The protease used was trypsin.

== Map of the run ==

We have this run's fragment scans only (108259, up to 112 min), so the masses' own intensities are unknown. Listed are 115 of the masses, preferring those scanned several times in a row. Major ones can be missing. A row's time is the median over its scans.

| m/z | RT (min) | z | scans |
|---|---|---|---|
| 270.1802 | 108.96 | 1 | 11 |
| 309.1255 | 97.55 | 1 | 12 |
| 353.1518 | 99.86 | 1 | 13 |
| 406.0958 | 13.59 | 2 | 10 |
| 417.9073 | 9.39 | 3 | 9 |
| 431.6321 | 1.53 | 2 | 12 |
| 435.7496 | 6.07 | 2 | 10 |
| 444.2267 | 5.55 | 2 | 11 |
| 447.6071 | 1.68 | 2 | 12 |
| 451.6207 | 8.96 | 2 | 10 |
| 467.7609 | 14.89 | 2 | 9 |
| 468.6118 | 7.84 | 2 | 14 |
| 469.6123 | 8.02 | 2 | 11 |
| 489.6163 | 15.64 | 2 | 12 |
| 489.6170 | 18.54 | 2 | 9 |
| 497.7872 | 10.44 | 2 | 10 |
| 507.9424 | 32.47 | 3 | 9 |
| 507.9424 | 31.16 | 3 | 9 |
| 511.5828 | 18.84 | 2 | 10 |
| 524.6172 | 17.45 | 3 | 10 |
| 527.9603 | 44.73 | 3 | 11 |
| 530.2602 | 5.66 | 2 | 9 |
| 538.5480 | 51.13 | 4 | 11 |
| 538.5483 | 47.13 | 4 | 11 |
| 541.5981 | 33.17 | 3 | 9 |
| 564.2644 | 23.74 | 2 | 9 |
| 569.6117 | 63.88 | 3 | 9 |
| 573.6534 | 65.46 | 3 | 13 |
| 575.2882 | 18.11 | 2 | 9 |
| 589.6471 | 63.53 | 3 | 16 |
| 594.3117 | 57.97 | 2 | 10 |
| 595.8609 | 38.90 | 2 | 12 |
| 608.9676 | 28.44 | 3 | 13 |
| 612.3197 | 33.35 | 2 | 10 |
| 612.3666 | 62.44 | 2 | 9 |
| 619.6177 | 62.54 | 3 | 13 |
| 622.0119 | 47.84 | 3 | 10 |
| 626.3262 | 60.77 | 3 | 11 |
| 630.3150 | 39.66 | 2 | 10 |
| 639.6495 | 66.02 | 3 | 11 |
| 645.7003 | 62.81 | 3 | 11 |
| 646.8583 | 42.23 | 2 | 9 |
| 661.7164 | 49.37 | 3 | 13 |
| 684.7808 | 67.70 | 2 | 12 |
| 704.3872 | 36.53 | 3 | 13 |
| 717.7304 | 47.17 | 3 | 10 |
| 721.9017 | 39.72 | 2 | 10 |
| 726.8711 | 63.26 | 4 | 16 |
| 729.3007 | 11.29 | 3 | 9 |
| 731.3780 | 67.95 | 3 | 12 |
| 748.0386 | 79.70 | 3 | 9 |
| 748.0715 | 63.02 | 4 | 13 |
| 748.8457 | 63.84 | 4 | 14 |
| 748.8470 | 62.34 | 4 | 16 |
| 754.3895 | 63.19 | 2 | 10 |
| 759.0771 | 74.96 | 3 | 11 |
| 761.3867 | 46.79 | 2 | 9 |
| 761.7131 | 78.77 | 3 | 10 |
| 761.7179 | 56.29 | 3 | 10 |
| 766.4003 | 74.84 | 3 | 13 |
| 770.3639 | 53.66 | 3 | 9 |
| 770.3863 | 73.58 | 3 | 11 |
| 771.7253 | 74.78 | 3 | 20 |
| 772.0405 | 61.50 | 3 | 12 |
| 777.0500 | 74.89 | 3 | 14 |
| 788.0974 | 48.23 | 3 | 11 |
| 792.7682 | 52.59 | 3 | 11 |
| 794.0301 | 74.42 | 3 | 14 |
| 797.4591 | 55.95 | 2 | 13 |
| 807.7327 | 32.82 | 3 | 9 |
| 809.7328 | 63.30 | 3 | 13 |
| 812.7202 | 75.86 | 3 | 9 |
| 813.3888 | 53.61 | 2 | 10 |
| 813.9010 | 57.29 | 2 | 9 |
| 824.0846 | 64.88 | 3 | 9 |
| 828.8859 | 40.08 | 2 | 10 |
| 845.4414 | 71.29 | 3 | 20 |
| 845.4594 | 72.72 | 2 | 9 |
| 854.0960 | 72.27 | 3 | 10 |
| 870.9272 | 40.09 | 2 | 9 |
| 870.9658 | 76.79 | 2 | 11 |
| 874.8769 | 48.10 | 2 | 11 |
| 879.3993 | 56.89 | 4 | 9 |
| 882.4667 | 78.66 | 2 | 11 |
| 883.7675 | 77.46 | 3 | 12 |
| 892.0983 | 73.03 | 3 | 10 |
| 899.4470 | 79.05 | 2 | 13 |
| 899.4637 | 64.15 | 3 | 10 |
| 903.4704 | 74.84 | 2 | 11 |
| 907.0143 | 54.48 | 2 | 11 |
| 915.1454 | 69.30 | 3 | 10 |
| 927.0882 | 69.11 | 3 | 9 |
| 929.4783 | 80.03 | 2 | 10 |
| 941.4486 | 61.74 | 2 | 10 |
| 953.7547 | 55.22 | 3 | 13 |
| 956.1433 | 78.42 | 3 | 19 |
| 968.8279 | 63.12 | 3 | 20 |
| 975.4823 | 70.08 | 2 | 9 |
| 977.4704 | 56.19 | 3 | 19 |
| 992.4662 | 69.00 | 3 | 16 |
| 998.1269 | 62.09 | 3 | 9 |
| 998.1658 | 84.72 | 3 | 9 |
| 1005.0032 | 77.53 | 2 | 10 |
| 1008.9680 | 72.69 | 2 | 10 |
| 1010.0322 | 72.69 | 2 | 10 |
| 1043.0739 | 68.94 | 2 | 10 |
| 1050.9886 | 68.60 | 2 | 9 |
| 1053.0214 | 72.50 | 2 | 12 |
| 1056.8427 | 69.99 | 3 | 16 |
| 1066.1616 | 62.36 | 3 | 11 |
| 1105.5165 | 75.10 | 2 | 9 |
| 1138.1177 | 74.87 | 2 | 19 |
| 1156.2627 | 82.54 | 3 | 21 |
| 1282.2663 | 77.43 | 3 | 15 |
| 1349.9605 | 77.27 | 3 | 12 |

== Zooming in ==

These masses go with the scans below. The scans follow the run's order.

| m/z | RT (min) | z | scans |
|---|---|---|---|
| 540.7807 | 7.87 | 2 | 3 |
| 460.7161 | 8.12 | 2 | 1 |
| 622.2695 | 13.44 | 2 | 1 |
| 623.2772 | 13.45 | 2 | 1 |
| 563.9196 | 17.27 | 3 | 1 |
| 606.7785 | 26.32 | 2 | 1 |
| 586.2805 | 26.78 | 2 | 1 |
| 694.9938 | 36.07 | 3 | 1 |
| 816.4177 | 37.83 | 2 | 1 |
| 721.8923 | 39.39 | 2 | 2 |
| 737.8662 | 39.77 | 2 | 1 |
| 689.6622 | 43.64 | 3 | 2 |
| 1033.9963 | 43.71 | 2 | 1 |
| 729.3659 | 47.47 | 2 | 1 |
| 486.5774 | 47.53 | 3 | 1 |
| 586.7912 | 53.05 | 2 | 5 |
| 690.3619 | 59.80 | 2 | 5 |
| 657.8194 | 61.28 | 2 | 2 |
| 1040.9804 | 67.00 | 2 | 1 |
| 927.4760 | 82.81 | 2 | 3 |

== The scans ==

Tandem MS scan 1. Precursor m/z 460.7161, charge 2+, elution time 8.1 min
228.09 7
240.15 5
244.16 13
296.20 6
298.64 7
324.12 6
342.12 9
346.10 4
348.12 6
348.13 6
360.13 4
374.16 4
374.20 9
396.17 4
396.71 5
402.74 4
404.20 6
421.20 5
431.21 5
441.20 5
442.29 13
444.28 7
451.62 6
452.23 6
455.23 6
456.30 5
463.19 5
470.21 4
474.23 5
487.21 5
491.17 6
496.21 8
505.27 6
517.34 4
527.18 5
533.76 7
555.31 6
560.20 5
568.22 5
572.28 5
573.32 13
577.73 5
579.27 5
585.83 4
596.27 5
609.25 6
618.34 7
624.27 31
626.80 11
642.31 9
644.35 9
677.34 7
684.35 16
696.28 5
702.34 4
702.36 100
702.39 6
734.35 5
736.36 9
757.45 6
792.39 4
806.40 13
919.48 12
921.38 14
Leading candidate: SMEETVPK (confidence 0.95)
Peaks accounted for:
mz,ion
702.36,y6
684.35,y6-H2O
244.16,y2
573.32,y5
444.28,y4
555.31,y5-H2O
348.13,b3
560.20,b5-H2O

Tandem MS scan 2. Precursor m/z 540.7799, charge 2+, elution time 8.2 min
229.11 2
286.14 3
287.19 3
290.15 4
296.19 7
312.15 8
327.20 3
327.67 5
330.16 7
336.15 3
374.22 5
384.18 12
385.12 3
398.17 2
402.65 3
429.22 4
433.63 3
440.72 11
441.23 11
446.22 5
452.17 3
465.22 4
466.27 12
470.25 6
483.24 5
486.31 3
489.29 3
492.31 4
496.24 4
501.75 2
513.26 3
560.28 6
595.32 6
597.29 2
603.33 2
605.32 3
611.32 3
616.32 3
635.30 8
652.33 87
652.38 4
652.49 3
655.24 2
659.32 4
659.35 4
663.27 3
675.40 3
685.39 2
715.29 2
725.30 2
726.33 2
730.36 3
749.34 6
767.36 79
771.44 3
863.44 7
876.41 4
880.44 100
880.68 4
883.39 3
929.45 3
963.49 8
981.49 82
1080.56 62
Leading candidate: VTLDGEYKR (confidence 0.95)
Peaks accounted for:
mz,ion
880.44,y7
652.33,y5
981.49,y8
767.36,y6
1080.56,precursor
384.18,y6++
466.27,y3
440.72,y7++
635.30,y5-NH3
963.49,y8-H2O
296.19,b3-H2O
330.16,internal TLD
749.34,y6-H2O
595.32,y4
429.22,b4
286.14,internal LDG
597.29,b6-H2O
229.11,internal LD

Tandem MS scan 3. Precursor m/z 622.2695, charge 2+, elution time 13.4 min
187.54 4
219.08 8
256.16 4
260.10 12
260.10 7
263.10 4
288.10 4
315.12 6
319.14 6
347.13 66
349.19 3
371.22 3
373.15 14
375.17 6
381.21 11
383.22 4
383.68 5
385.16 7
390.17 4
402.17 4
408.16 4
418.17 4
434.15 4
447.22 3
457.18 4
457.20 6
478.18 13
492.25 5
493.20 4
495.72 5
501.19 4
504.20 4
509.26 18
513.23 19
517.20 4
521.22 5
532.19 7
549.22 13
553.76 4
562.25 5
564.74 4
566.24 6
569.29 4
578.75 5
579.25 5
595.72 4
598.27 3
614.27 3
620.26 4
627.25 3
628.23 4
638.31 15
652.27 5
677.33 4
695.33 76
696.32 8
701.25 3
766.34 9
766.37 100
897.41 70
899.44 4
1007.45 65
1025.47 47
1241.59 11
Leading candidate: SMQMAGEQYAK (confidence 0.99)
Peaks accounted for:
mz,ion
766.37,y7
695.33,y6
897.41,y8
347.13,b3
1007.45,y9-H2O
1025.47,y9
513.23,y9++
509.26,y4
638.31,y5
549.22,b5
478.18,b4
381.21,y3
219.08,b2
260.10,internal MQ
532.19,b5-NH3
319.14,a3
375.17,y7-NH3++
579.25,y10++ isotope
578.75,y10++
383.68,y7++
492.25,y4-NH3
521.22,a5
677.33,y6-H2O

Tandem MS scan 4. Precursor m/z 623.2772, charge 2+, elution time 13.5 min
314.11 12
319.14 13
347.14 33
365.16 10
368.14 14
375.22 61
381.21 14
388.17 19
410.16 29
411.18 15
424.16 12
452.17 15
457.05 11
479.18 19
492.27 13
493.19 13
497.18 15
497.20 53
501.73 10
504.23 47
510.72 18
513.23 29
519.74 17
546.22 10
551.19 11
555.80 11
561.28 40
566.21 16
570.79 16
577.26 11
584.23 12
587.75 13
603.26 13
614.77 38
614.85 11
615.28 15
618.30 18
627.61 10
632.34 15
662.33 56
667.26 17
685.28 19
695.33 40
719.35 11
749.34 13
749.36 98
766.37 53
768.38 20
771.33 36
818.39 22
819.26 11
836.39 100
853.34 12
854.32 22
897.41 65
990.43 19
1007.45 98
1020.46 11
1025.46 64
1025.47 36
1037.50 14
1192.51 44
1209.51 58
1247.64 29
Leading candidate: SMQMAGEQYAK with an M+2 precursor (confidence 0.99)
Peaks accounted for:
mz,ion
1007.45,y9-H2O
897.41,y8
766.37,y7
504.23,y9-H2O++
695.33,y6
1025.47,y9
347.14,b3
513.23,y9++
381.21,y3
319.14,a3
749.34,y7-NH3

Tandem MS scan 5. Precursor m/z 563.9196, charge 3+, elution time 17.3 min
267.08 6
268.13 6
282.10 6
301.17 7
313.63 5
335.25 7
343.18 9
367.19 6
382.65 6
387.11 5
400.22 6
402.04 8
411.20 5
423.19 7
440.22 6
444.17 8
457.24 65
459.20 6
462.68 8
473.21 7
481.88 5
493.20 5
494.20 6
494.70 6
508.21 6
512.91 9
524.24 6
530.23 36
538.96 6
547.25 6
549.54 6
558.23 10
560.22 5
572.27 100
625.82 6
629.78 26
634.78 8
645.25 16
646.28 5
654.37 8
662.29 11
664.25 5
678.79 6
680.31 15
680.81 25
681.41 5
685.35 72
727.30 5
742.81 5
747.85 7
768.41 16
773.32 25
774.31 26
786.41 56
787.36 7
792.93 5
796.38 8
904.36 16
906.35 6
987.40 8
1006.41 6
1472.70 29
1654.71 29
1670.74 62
Leading candidate: HAYTGDQMTLDGPQR (confidence 0.99)
Peaks accounted for:
mz,ion
572.27,y5
685.35,y6
457.24,y4
786.41,y7
530.23,b5
773.32,b7
768.41,y7-H2O
904.36,b8
645.25,b6
558.23,precursor-NH3+++
343.18,y6++
444.17,b8-NH3++
987.40,b9-H2O
473.21,b4
400.22,y3
494.70,b9-NH3++
494.20,b9-H2O++
440.22,y4-NH3

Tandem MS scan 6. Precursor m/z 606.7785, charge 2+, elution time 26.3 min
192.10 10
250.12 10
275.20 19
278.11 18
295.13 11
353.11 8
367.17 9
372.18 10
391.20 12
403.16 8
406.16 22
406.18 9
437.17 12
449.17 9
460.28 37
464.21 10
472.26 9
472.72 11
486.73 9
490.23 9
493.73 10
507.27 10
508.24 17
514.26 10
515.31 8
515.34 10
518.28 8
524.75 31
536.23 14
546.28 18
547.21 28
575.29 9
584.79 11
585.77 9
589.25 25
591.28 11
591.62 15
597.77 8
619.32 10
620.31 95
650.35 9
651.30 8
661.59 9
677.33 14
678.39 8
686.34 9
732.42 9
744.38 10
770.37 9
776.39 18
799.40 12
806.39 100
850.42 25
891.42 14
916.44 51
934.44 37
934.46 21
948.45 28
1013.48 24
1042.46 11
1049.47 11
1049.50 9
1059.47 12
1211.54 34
Leading candidate: YTGDVMGDLNK (confidence 0.90)
Peaks accounted for:
mz,ion
948.45,y9
776.39,y7
546.28,y5
508.24,a5
891.42,y8
536.23,b5
677.33,y6
437.17,b4
1049.50,y10
597.77,precursor-H2O++

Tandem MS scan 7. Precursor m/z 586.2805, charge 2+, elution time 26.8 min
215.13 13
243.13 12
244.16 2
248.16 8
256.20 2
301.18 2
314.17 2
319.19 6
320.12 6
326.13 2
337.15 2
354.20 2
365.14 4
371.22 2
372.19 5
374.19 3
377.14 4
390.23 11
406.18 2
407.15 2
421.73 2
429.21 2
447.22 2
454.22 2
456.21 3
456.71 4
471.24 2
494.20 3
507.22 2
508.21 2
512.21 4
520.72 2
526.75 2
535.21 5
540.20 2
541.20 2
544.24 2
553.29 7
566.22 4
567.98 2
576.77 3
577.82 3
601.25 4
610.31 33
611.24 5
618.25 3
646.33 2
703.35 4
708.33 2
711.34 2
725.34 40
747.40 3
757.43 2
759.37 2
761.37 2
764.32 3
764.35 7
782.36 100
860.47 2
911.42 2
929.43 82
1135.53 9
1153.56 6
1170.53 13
Leading candidate: EIFGDGYAATK (confidence 0.99)
Peaks accounted for:
mz,ion
782.36,y8
929.43,y9
725.34,y7
610.31,y6
215.13,a2
243.13,b2
390.23,y4
248.16,y2
553.29,y5
764.35,y8-H2O
320.12,internal FGD
319.19,y3
372.19,b3-H2O
601.25,b6-H2O
456.71,y9-NH3++
377.14,internal FGDG
764.32,b7-H2O
456.21,y9-H2O++
544.24,b5-H2O
447.22,b4
708.33,y7-NH3
911.42,y9-H2O
407.15,internal DGYA
429.21,b4-H2O

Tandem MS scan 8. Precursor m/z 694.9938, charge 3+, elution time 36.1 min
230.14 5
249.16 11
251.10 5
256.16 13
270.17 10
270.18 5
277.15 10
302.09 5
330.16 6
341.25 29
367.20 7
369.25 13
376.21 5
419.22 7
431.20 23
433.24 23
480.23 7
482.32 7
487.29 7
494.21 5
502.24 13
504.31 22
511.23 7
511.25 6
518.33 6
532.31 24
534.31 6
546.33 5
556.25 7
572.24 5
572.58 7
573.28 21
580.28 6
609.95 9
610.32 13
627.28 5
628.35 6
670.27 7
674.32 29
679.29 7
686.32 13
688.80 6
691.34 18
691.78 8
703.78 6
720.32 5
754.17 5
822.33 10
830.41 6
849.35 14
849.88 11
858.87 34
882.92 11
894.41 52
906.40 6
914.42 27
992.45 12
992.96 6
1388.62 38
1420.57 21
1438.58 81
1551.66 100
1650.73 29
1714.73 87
Leading candidate: VGVIYIGDENEGYTAAHM(ox)K (confidence 0.99)
Peaks accounted for:
mz,ion
1551.66,y14
1714.73,y15
1438.58,y13
894.41,y8
1650.73,y15-CH4SO
674.32,y6
914.42,y16++
532.31,b5
433.24,internal GVIY
431.20,y3
1420.57,y13-H2O
573.28,y5
849.35,y15-NH3++
256.16,b3
502.24,y4
369.25,b4
610.32,y6-CH4SO
992.45,y18++
556.25,y5-NH3
830.41,y8-CH4SO
270.18,internal GVI

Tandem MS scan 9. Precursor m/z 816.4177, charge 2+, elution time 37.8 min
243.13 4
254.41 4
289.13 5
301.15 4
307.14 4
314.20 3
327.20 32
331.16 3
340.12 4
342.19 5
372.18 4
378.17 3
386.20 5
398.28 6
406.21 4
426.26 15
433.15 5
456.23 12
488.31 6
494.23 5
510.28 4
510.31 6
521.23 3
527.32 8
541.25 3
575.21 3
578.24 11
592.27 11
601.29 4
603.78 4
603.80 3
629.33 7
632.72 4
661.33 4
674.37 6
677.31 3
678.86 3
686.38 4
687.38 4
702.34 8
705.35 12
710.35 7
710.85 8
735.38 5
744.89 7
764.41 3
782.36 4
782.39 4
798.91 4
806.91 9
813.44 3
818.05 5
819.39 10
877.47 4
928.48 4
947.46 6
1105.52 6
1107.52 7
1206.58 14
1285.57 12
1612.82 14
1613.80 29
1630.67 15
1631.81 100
Leading candidate: LVNVTGTQNIADVC(cam)K (confidence 0.99)
Peaks accounted for:
mz,ion
1631.81,precursor
327.20,b3
426.26,b4
1206.58,y11
705.35,y6
592.27,y5
819.39,y7
710.85,y13++ isotope
527.32,b5
710.35,y13++
947.46,y8
1105.52,y10
289.13,y2-H2O
510.28,b5-NH3
372.18,internal NVTG
307.14,y2
406.21,y3
603.80,y11++
813.44,b8
521.23,y4

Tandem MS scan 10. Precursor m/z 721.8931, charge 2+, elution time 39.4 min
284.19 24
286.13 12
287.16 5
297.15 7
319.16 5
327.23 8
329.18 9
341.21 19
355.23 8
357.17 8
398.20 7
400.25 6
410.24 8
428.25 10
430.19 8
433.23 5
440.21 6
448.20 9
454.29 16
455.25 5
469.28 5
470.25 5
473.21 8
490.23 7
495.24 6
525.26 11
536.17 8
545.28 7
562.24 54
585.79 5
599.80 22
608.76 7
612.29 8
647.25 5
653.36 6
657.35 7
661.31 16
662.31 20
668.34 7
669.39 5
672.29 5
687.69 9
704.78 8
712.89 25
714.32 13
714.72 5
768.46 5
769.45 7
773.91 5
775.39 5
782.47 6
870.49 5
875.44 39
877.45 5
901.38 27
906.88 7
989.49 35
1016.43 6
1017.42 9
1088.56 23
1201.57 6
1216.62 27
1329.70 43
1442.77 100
Leading candidate: IIGAVNTIVNEDGK (confidence 0.99)
Peaks accounted for:
mz,ion
1442.77,precursor
562.24,y5
1329.70,y13
875.44,y8
989.49,y9
1216.62,y12
712.89,precursor-H2O++
284.19,b3
1088.56,y10
599.80,y12-H2O++
661.31,y6
454.29,b5
428.25,internal VNTI
448.20,y4
329.18,internal NTI
430.19,y4-H2O
355.23,b4
327.23,a4
495.24,y9++
782.47,b8
669.39,b7
319.16,y3

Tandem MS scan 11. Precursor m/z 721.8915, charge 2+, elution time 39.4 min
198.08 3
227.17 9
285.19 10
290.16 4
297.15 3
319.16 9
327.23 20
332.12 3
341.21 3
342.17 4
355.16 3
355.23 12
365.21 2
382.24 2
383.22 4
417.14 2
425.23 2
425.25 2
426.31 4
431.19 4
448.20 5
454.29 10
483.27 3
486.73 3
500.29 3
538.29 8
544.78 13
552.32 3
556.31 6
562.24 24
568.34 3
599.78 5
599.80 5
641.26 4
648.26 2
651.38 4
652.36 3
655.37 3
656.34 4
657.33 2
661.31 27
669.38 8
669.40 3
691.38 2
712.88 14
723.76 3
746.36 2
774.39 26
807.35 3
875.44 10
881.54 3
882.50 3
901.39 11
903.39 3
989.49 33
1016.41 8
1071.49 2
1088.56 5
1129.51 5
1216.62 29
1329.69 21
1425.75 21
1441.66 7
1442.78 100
The same precursor as scan 10 and at about the same time. Recurring here: that scan's y4, y5, y6, y8, y9, y10, y12 and y13.
Leading candidate: IIGAVNTIVNEDGK (confidence 0.99)
Peaks accounted for:
mz,ion
1442.78,precursor
989.49,y9
1216.62,y12
661.31,y6
774.39,y7
562.24,y5
1329.69,y13
712.88,precursor-H2O++
544.78,y10++
355.23,b4
454.29,b5
875.44,y8
319.16,y3
669.38,b7
1088.56,y10
448.20,y4
599.80,y12-H2O++
656.34,y13-H2O++
426.31,a5
651.38,b7-H2O
341.21,internal IGAV
568.34,b6
881.54,b9
486.73,y9-NH3++
652.36,b7-NH3

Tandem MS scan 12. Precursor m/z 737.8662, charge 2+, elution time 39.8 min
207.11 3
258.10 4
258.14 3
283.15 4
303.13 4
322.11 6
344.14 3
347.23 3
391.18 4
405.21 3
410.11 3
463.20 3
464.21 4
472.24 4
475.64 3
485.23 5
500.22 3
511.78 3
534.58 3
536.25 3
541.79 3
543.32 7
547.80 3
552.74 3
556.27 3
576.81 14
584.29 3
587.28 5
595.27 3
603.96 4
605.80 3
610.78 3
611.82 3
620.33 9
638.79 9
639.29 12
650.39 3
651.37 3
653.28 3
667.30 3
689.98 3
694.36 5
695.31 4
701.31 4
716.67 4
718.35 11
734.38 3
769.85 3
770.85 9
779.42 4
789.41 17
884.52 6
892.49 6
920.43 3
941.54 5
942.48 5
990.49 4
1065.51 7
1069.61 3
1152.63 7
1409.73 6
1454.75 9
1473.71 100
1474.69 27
Leading candidate: SM(ox)SPLYEDFIKK with an M+1 precursor (confidence 0.70); alternatively something else (confidence 0.30)
Peaks accounted for:
mz,ion
1473.71,precursor
576.81,y9++
620.33,y10++
1152.63,y9
322.11,b3
942.48,y7
695.31,b6
779.42,y6
611.82,y10-NH3++
650.39,y5

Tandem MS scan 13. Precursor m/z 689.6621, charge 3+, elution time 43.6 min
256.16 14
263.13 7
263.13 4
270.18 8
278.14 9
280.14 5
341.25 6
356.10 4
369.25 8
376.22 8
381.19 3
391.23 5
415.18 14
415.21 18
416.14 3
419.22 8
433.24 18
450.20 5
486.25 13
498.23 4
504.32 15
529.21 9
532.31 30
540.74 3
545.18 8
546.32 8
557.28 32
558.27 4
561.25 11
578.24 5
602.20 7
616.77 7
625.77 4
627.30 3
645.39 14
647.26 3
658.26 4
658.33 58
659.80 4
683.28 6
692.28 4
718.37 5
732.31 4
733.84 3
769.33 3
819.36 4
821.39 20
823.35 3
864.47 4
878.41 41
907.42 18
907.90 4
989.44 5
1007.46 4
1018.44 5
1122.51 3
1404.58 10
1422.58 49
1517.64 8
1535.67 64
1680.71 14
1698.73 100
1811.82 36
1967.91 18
Against scan 8, this peptide measures about 16.00 Da lighter. The peaks in common include scan 8's b3, b4 and b5. Shifted by that mass: that scan's y3 to 415.21, y4 to 486.25, y5 to 557.28, y6 to 658.33, y8 to 878.41.
Leading candidate: VGVIYIGDENEGYTAAHMK (confidence 0.99)
Peaks accounted for:
mz,ion
1698.73,y15
1535.67,y14
658.33,y6
1422.58,y13
878.41,y8
1811.82,y16
557.28,y5
532.31,b5
821.39,y7
433.24,internal GVIY
415.21,y3
1967.91,y18
504.32,a5
645.39,b6
1680.71,y15-H2O
415.18,internal IGDE
256.16,b3
486.25,y4
561.25,y10++
1404.58,y13-H2O
1517.64,y14-H2O
376.22,internal VIY
270.18,internal GVI
369.25,b4
616.77,y11-H2O++
341.25,a4
683.28,y12++
280.14,internal AAH
989.44,y9-H2O
1007.46,y9
625.77,y11++
416.14,internal GDEN
381.19,internal TAAH

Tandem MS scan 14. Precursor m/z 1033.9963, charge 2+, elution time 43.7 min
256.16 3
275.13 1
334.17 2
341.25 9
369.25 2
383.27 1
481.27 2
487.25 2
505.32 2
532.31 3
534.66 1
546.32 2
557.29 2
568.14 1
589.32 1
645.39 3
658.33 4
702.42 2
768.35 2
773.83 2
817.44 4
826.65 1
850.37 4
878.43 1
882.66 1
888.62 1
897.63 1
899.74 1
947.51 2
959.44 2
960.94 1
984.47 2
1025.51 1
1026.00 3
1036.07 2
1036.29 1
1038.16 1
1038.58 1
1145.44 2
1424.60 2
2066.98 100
Same neutral mass as scan 13, at another charge and at about the same time. Recurring here: that scan's b3, b4, b5, b6, y5, y6 and y8.
Leading candidate: VGVIYIGDENEGYTAAHMK (confidence 0.99)
Peaks accounted for:
mz,ion
2066.98,precursor
658.33,y6
817.44,b8
645.39,b6
532.31,b5
256.16,b3
369.25,b4
702.42,b7
557.29,y5
768.35,y14++
984.47,y18++
878.43,y8
960.94,b18++

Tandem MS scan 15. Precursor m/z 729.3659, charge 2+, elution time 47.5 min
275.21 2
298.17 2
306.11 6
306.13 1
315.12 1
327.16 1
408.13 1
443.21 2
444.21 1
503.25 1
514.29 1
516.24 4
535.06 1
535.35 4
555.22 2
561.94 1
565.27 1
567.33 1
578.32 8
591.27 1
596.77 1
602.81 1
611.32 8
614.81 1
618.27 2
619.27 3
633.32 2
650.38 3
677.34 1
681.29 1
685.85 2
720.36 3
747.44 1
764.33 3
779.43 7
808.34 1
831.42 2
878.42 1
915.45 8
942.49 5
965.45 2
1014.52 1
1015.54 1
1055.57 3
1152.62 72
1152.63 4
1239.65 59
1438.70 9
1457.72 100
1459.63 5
Leading candidate: SMSPLYEDFIKK (confidence 0.99)
Peaks accounted for:
mz,ion
1457.72,precursor
1239.65,y10
611.32,y10-H2O++
779.43,y6
306.11,b3
942.49,y7
1152.63,y9
535.35,y4
516.24,b5
650.38,y5
1055.57,y8
720.36,precursor-H2O++
685.85,y11++
618.27,internal PLYED
275.21,y2
677.34,y11-NH3++
808.34,b7
408.13,internal YED
503.25,internal PLYE

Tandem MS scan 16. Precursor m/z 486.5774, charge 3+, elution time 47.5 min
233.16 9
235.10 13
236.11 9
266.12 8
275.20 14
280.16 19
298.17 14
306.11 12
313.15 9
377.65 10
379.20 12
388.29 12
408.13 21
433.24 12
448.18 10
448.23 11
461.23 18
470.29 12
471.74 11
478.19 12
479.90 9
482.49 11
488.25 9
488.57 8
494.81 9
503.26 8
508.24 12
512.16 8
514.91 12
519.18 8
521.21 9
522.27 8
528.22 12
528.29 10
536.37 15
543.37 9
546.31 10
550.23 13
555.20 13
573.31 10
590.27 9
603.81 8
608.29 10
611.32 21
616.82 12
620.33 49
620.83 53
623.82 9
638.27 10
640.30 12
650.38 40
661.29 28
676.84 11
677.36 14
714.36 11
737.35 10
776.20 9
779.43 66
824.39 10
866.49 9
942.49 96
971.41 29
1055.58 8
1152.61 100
The same neutral mass as scan 15, in a different charge state and at about the same time. The peaks in common include scan 15's b3, y2, y5, y6, y7, y8 and y9.
Leading candidate: SMSPLYEDFIKK (confidence 0.99)
Peaks accounted for:
mz,ion
1152.61,y9
942.49,y7
779.43,y6
620.83,y10++ isotope
620.33,y10++
650.38,y5
661.29,b6-H2O
611.32,y10-H2O++
280.16,internal SPL-H2O
298.17,internal SPL
275.20,y2
555.20,internal YEDF
306.11,b3
388.29,y3
471.74,y7++
676.84,y11-H2O++
528.29,y8++
1055.58,y8

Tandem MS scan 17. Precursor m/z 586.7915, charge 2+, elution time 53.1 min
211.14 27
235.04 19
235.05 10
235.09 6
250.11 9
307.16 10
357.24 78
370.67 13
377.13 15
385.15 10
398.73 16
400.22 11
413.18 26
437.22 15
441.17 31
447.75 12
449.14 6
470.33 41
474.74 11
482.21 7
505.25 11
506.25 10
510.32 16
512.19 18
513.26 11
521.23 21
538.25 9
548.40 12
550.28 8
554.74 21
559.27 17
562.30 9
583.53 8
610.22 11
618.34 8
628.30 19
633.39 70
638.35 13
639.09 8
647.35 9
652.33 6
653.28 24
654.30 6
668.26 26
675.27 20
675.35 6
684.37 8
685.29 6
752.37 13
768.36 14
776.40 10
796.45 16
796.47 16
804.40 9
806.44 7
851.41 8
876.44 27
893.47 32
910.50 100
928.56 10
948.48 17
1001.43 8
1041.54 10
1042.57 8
Leading candidate: MMNYYLPLK (confidence 0.99)
Peaks accounted for:
mz,ion
910.50,y7
357.24,y3
633.39,y5
470.33,y4
893.47,y7-NH3
441.17,internal NYY
398.73,y6++
796.47,y6
377.13,b3
1041.54,y8

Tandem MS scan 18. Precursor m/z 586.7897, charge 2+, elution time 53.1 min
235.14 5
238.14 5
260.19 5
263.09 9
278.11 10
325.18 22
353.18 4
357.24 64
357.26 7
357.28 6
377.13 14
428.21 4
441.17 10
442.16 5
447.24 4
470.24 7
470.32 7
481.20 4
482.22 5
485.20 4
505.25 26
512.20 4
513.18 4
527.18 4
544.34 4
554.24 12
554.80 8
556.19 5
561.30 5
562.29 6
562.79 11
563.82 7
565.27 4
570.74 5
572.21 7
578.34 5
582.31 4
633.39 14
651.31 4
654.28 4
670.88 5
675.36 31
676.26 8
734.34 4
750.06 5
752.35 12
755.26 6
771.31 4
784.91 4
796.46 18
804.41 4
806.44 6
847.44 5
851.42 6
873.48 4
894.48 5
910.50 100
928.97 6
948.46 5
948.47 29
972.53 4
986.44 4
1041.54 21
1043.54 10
Same precursor as scan 17 and at about the same time. The peaks in common include that scan's b3, y3, y4, y5, y6, y7 and y8.
Leading candidate: MMNYYLPLK (confidence 0.99)
Peaks accounted for:
mz,ion
910.50,y7
357.24,y3
1041.54,y8
796.46,y6
377.13,b3
633.39,y5
263.09,b2
470.32,y4
572.21,internal MNYY
260.19,y2
447.24,y7-NH3++

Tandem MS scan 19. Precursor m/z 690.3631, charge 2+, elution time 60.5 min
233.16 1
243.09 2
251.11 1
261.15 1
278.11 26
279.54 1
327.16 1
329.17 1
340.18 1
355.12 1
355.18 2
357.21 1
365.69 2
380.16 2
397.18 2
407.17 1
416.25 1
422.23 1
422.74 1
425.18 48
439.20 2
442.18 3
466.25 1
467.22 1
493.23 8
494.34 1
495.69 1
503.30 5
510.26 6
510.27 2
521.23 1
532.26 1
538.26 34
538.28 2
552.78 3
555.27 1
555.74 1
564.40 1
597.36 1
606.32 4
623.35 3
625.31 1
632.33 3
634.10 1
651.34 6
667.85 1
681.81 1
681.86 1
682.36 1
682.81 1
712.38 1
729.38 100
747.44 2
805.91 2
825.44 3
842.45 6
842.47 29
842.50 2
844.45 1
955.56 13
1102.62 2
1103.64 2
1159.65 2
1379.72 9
Leading candidate: (cam)-YGFLLPESQIR (confidence 0.90)
Peaks accounted for:
mz,ion
729.38,y6
425.18,b3
538.26,b4
842.47,y7
278.11,b2
955.56,y8
1379.72,precursor
651.34,b5
503.30,y4
632.33,y5
623.35,a5
825.44,y7-NH3
397.18,a3
1159.65,y10
1102.62,y9
416.25,y3
407.17,b3-H2O
682.36,precursor-NH3++ isotope
555.27,internal PESQI
681.86,precursor-NH3++

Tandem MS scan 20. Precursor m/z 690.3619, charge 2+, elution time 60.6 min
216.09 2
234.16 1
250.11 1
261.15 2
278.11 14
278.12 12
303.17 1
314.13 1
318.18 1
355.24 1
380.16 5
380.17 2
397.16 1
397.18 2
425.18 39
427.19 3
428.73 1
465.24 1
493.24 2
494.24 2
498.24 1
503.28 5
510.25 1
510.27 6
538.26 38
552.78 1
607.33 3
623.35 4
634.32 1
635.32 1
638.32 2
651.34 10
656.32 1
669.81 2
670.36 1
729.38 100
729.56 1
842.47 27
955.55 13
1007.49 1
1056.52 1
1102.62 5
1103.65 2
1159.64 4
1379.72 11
The same precursor as scan 19 and at about the same time. The peaks in common include that scan's b3, b4, b5, y6, y7, y8, y9 and y10.
Leading candidate: (cam)-YGFLLPESQIR (confidence 0.90)
Peaks accounted for:
mz,ion
729.38,y6
425.18,b3
538.26,b4
842.47,y7
955.55,y8
278.12,b2
1379.72,precursor
651.34,b5
510.27,a4
503.28,y4
1102.62,y9
1159.64,y10
397.18,a3
250.11,a2
314.13,internal PES

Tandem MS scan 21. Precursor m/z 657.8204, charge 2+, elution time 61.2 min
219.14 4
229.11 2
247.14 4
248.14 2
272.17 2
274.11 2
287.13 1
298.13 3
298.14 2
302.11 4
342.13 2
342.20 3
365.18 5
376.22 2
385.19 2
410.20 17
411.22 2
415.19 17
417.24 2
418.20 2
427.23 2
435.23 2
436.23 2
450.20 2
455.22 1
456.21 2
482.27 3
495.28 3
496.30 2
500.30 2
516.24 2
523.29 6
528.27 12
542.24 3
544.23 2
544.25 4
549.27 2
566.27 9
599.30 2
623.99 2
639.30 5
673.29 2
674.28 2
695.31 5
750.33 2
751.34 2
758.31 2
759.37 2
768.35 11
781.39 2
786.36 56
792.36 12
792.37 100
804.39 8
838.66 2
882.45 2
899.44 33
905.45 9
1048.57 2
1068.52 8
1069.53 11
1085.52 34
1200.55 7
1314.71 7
Leading candidate: FVYLPEMPYR (confidence 0.99)
Peaks accounted for:
mz,ion
792.37,y6
410.20,b3
1069.53,y8 isotope
905.45,y7
566.27,y4
1068.52,y8
523.29,b4
695.31,y5
219.14,a2
376.22,internal VYL
435.23,y3
418.20,y3-NH3

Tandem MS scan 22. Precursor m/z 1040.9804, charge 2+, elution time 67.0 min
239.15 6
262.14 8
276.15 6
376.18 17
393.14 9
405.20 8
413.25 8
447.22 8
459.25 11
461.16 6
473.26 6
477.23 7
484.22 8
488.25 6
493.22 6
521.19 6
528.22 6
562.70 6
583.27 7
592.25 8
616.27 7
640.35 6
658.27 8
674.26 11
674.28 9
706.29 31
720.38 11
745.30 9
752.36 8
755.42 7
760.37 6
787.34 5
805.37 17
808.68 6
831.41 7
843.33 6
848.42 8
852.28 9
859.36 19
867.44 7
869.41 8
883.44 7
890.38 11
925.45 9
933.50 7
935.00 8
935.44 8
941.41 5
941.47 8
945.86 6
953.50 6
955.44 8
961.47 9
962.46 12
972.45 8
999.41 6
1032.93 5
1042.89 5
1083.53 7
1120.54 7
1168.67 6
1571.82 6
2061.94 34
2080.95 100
Leading candidate: NAVEMEANLFGVVNDTNDK with an M+1 precursor (confidence 0.99)
Peaks accounted for:
mz,ion
706.29,y6
859.36,b8
805.37,y7
962.46,y9 isotope
674.28,b6
961.47,y9
592.25,y5
262.14,y2
972.45,b9
477.23,y4
528.22,b5-NH3
787.34,y7-H2O

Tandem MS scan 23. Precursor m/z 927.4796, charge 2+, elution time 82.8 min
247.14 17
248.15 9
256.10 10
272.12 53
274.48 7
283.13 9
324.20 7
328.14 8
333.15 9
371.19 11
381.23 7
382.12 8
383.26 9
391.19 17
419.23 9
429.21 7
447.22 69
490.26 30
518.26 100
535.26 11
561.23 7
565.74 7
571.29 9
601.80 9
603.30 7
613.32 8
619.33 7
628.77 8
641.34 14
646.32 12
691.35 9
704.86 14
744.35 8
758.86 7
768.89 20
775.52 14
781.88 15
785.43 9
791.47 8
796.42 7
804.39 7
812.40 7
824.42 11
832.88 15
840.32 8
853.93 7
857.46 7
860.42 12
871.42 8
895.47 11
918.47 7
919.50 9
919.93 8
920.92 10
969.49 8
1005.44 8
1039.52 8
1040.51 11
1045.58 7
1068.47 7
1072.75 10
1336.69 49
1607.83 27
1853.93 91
Leading candidate: not identified

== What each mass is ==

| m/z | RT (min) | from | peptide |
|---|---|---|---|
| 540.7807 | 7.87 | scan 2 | VTLDGEYKR |
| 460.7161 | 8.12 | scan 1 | SMEETVPK |
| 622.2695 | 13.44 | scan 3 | SMQMAGEQYAK |
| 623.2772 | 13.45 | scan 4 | SMQMAGEQYAK with an M+2 precursor |
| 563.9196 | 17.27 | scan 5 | HAYTGDQMTLDGPQR |
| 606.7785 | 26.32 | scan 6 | YTGDVMGDLNK |
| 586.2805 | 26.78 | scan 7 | EIFGDGYAATK |
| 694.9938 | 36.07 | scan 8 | VGVIYIGDENEGYTAAHM(ox)K |
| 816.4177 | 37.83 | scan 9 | LVNVTGTQNIADVC(cam)K |
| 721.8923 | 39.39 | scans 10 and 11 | IIGAVNTIVNEDGK |
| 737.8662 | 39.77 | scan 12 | SM(ox)SPLYEDFIKK with an M+1 precursor (uncertain) |
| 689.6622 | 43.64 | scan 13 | VGVIYIGDENEGYTAAHMK |
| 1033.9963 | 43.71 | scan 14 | VGVIYIGDENEGYTAAHMK |
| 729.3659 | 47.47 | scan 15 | SMSPLYEDFIKK |
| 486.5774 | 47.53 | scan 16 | SMSPLYEDFIKK |
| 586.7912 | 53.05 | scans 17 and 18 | MMNYYLPLK |
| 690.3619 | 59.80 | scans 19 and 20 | (cam)-YGFLLPESQIR |
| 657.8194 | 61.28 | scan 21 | FVYLPEMPYR |
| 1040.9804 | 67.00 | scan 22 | NAVEMEANLFGVVNDTNDK with an M+1 precursor |
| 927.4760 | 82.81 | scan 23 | unlabelled |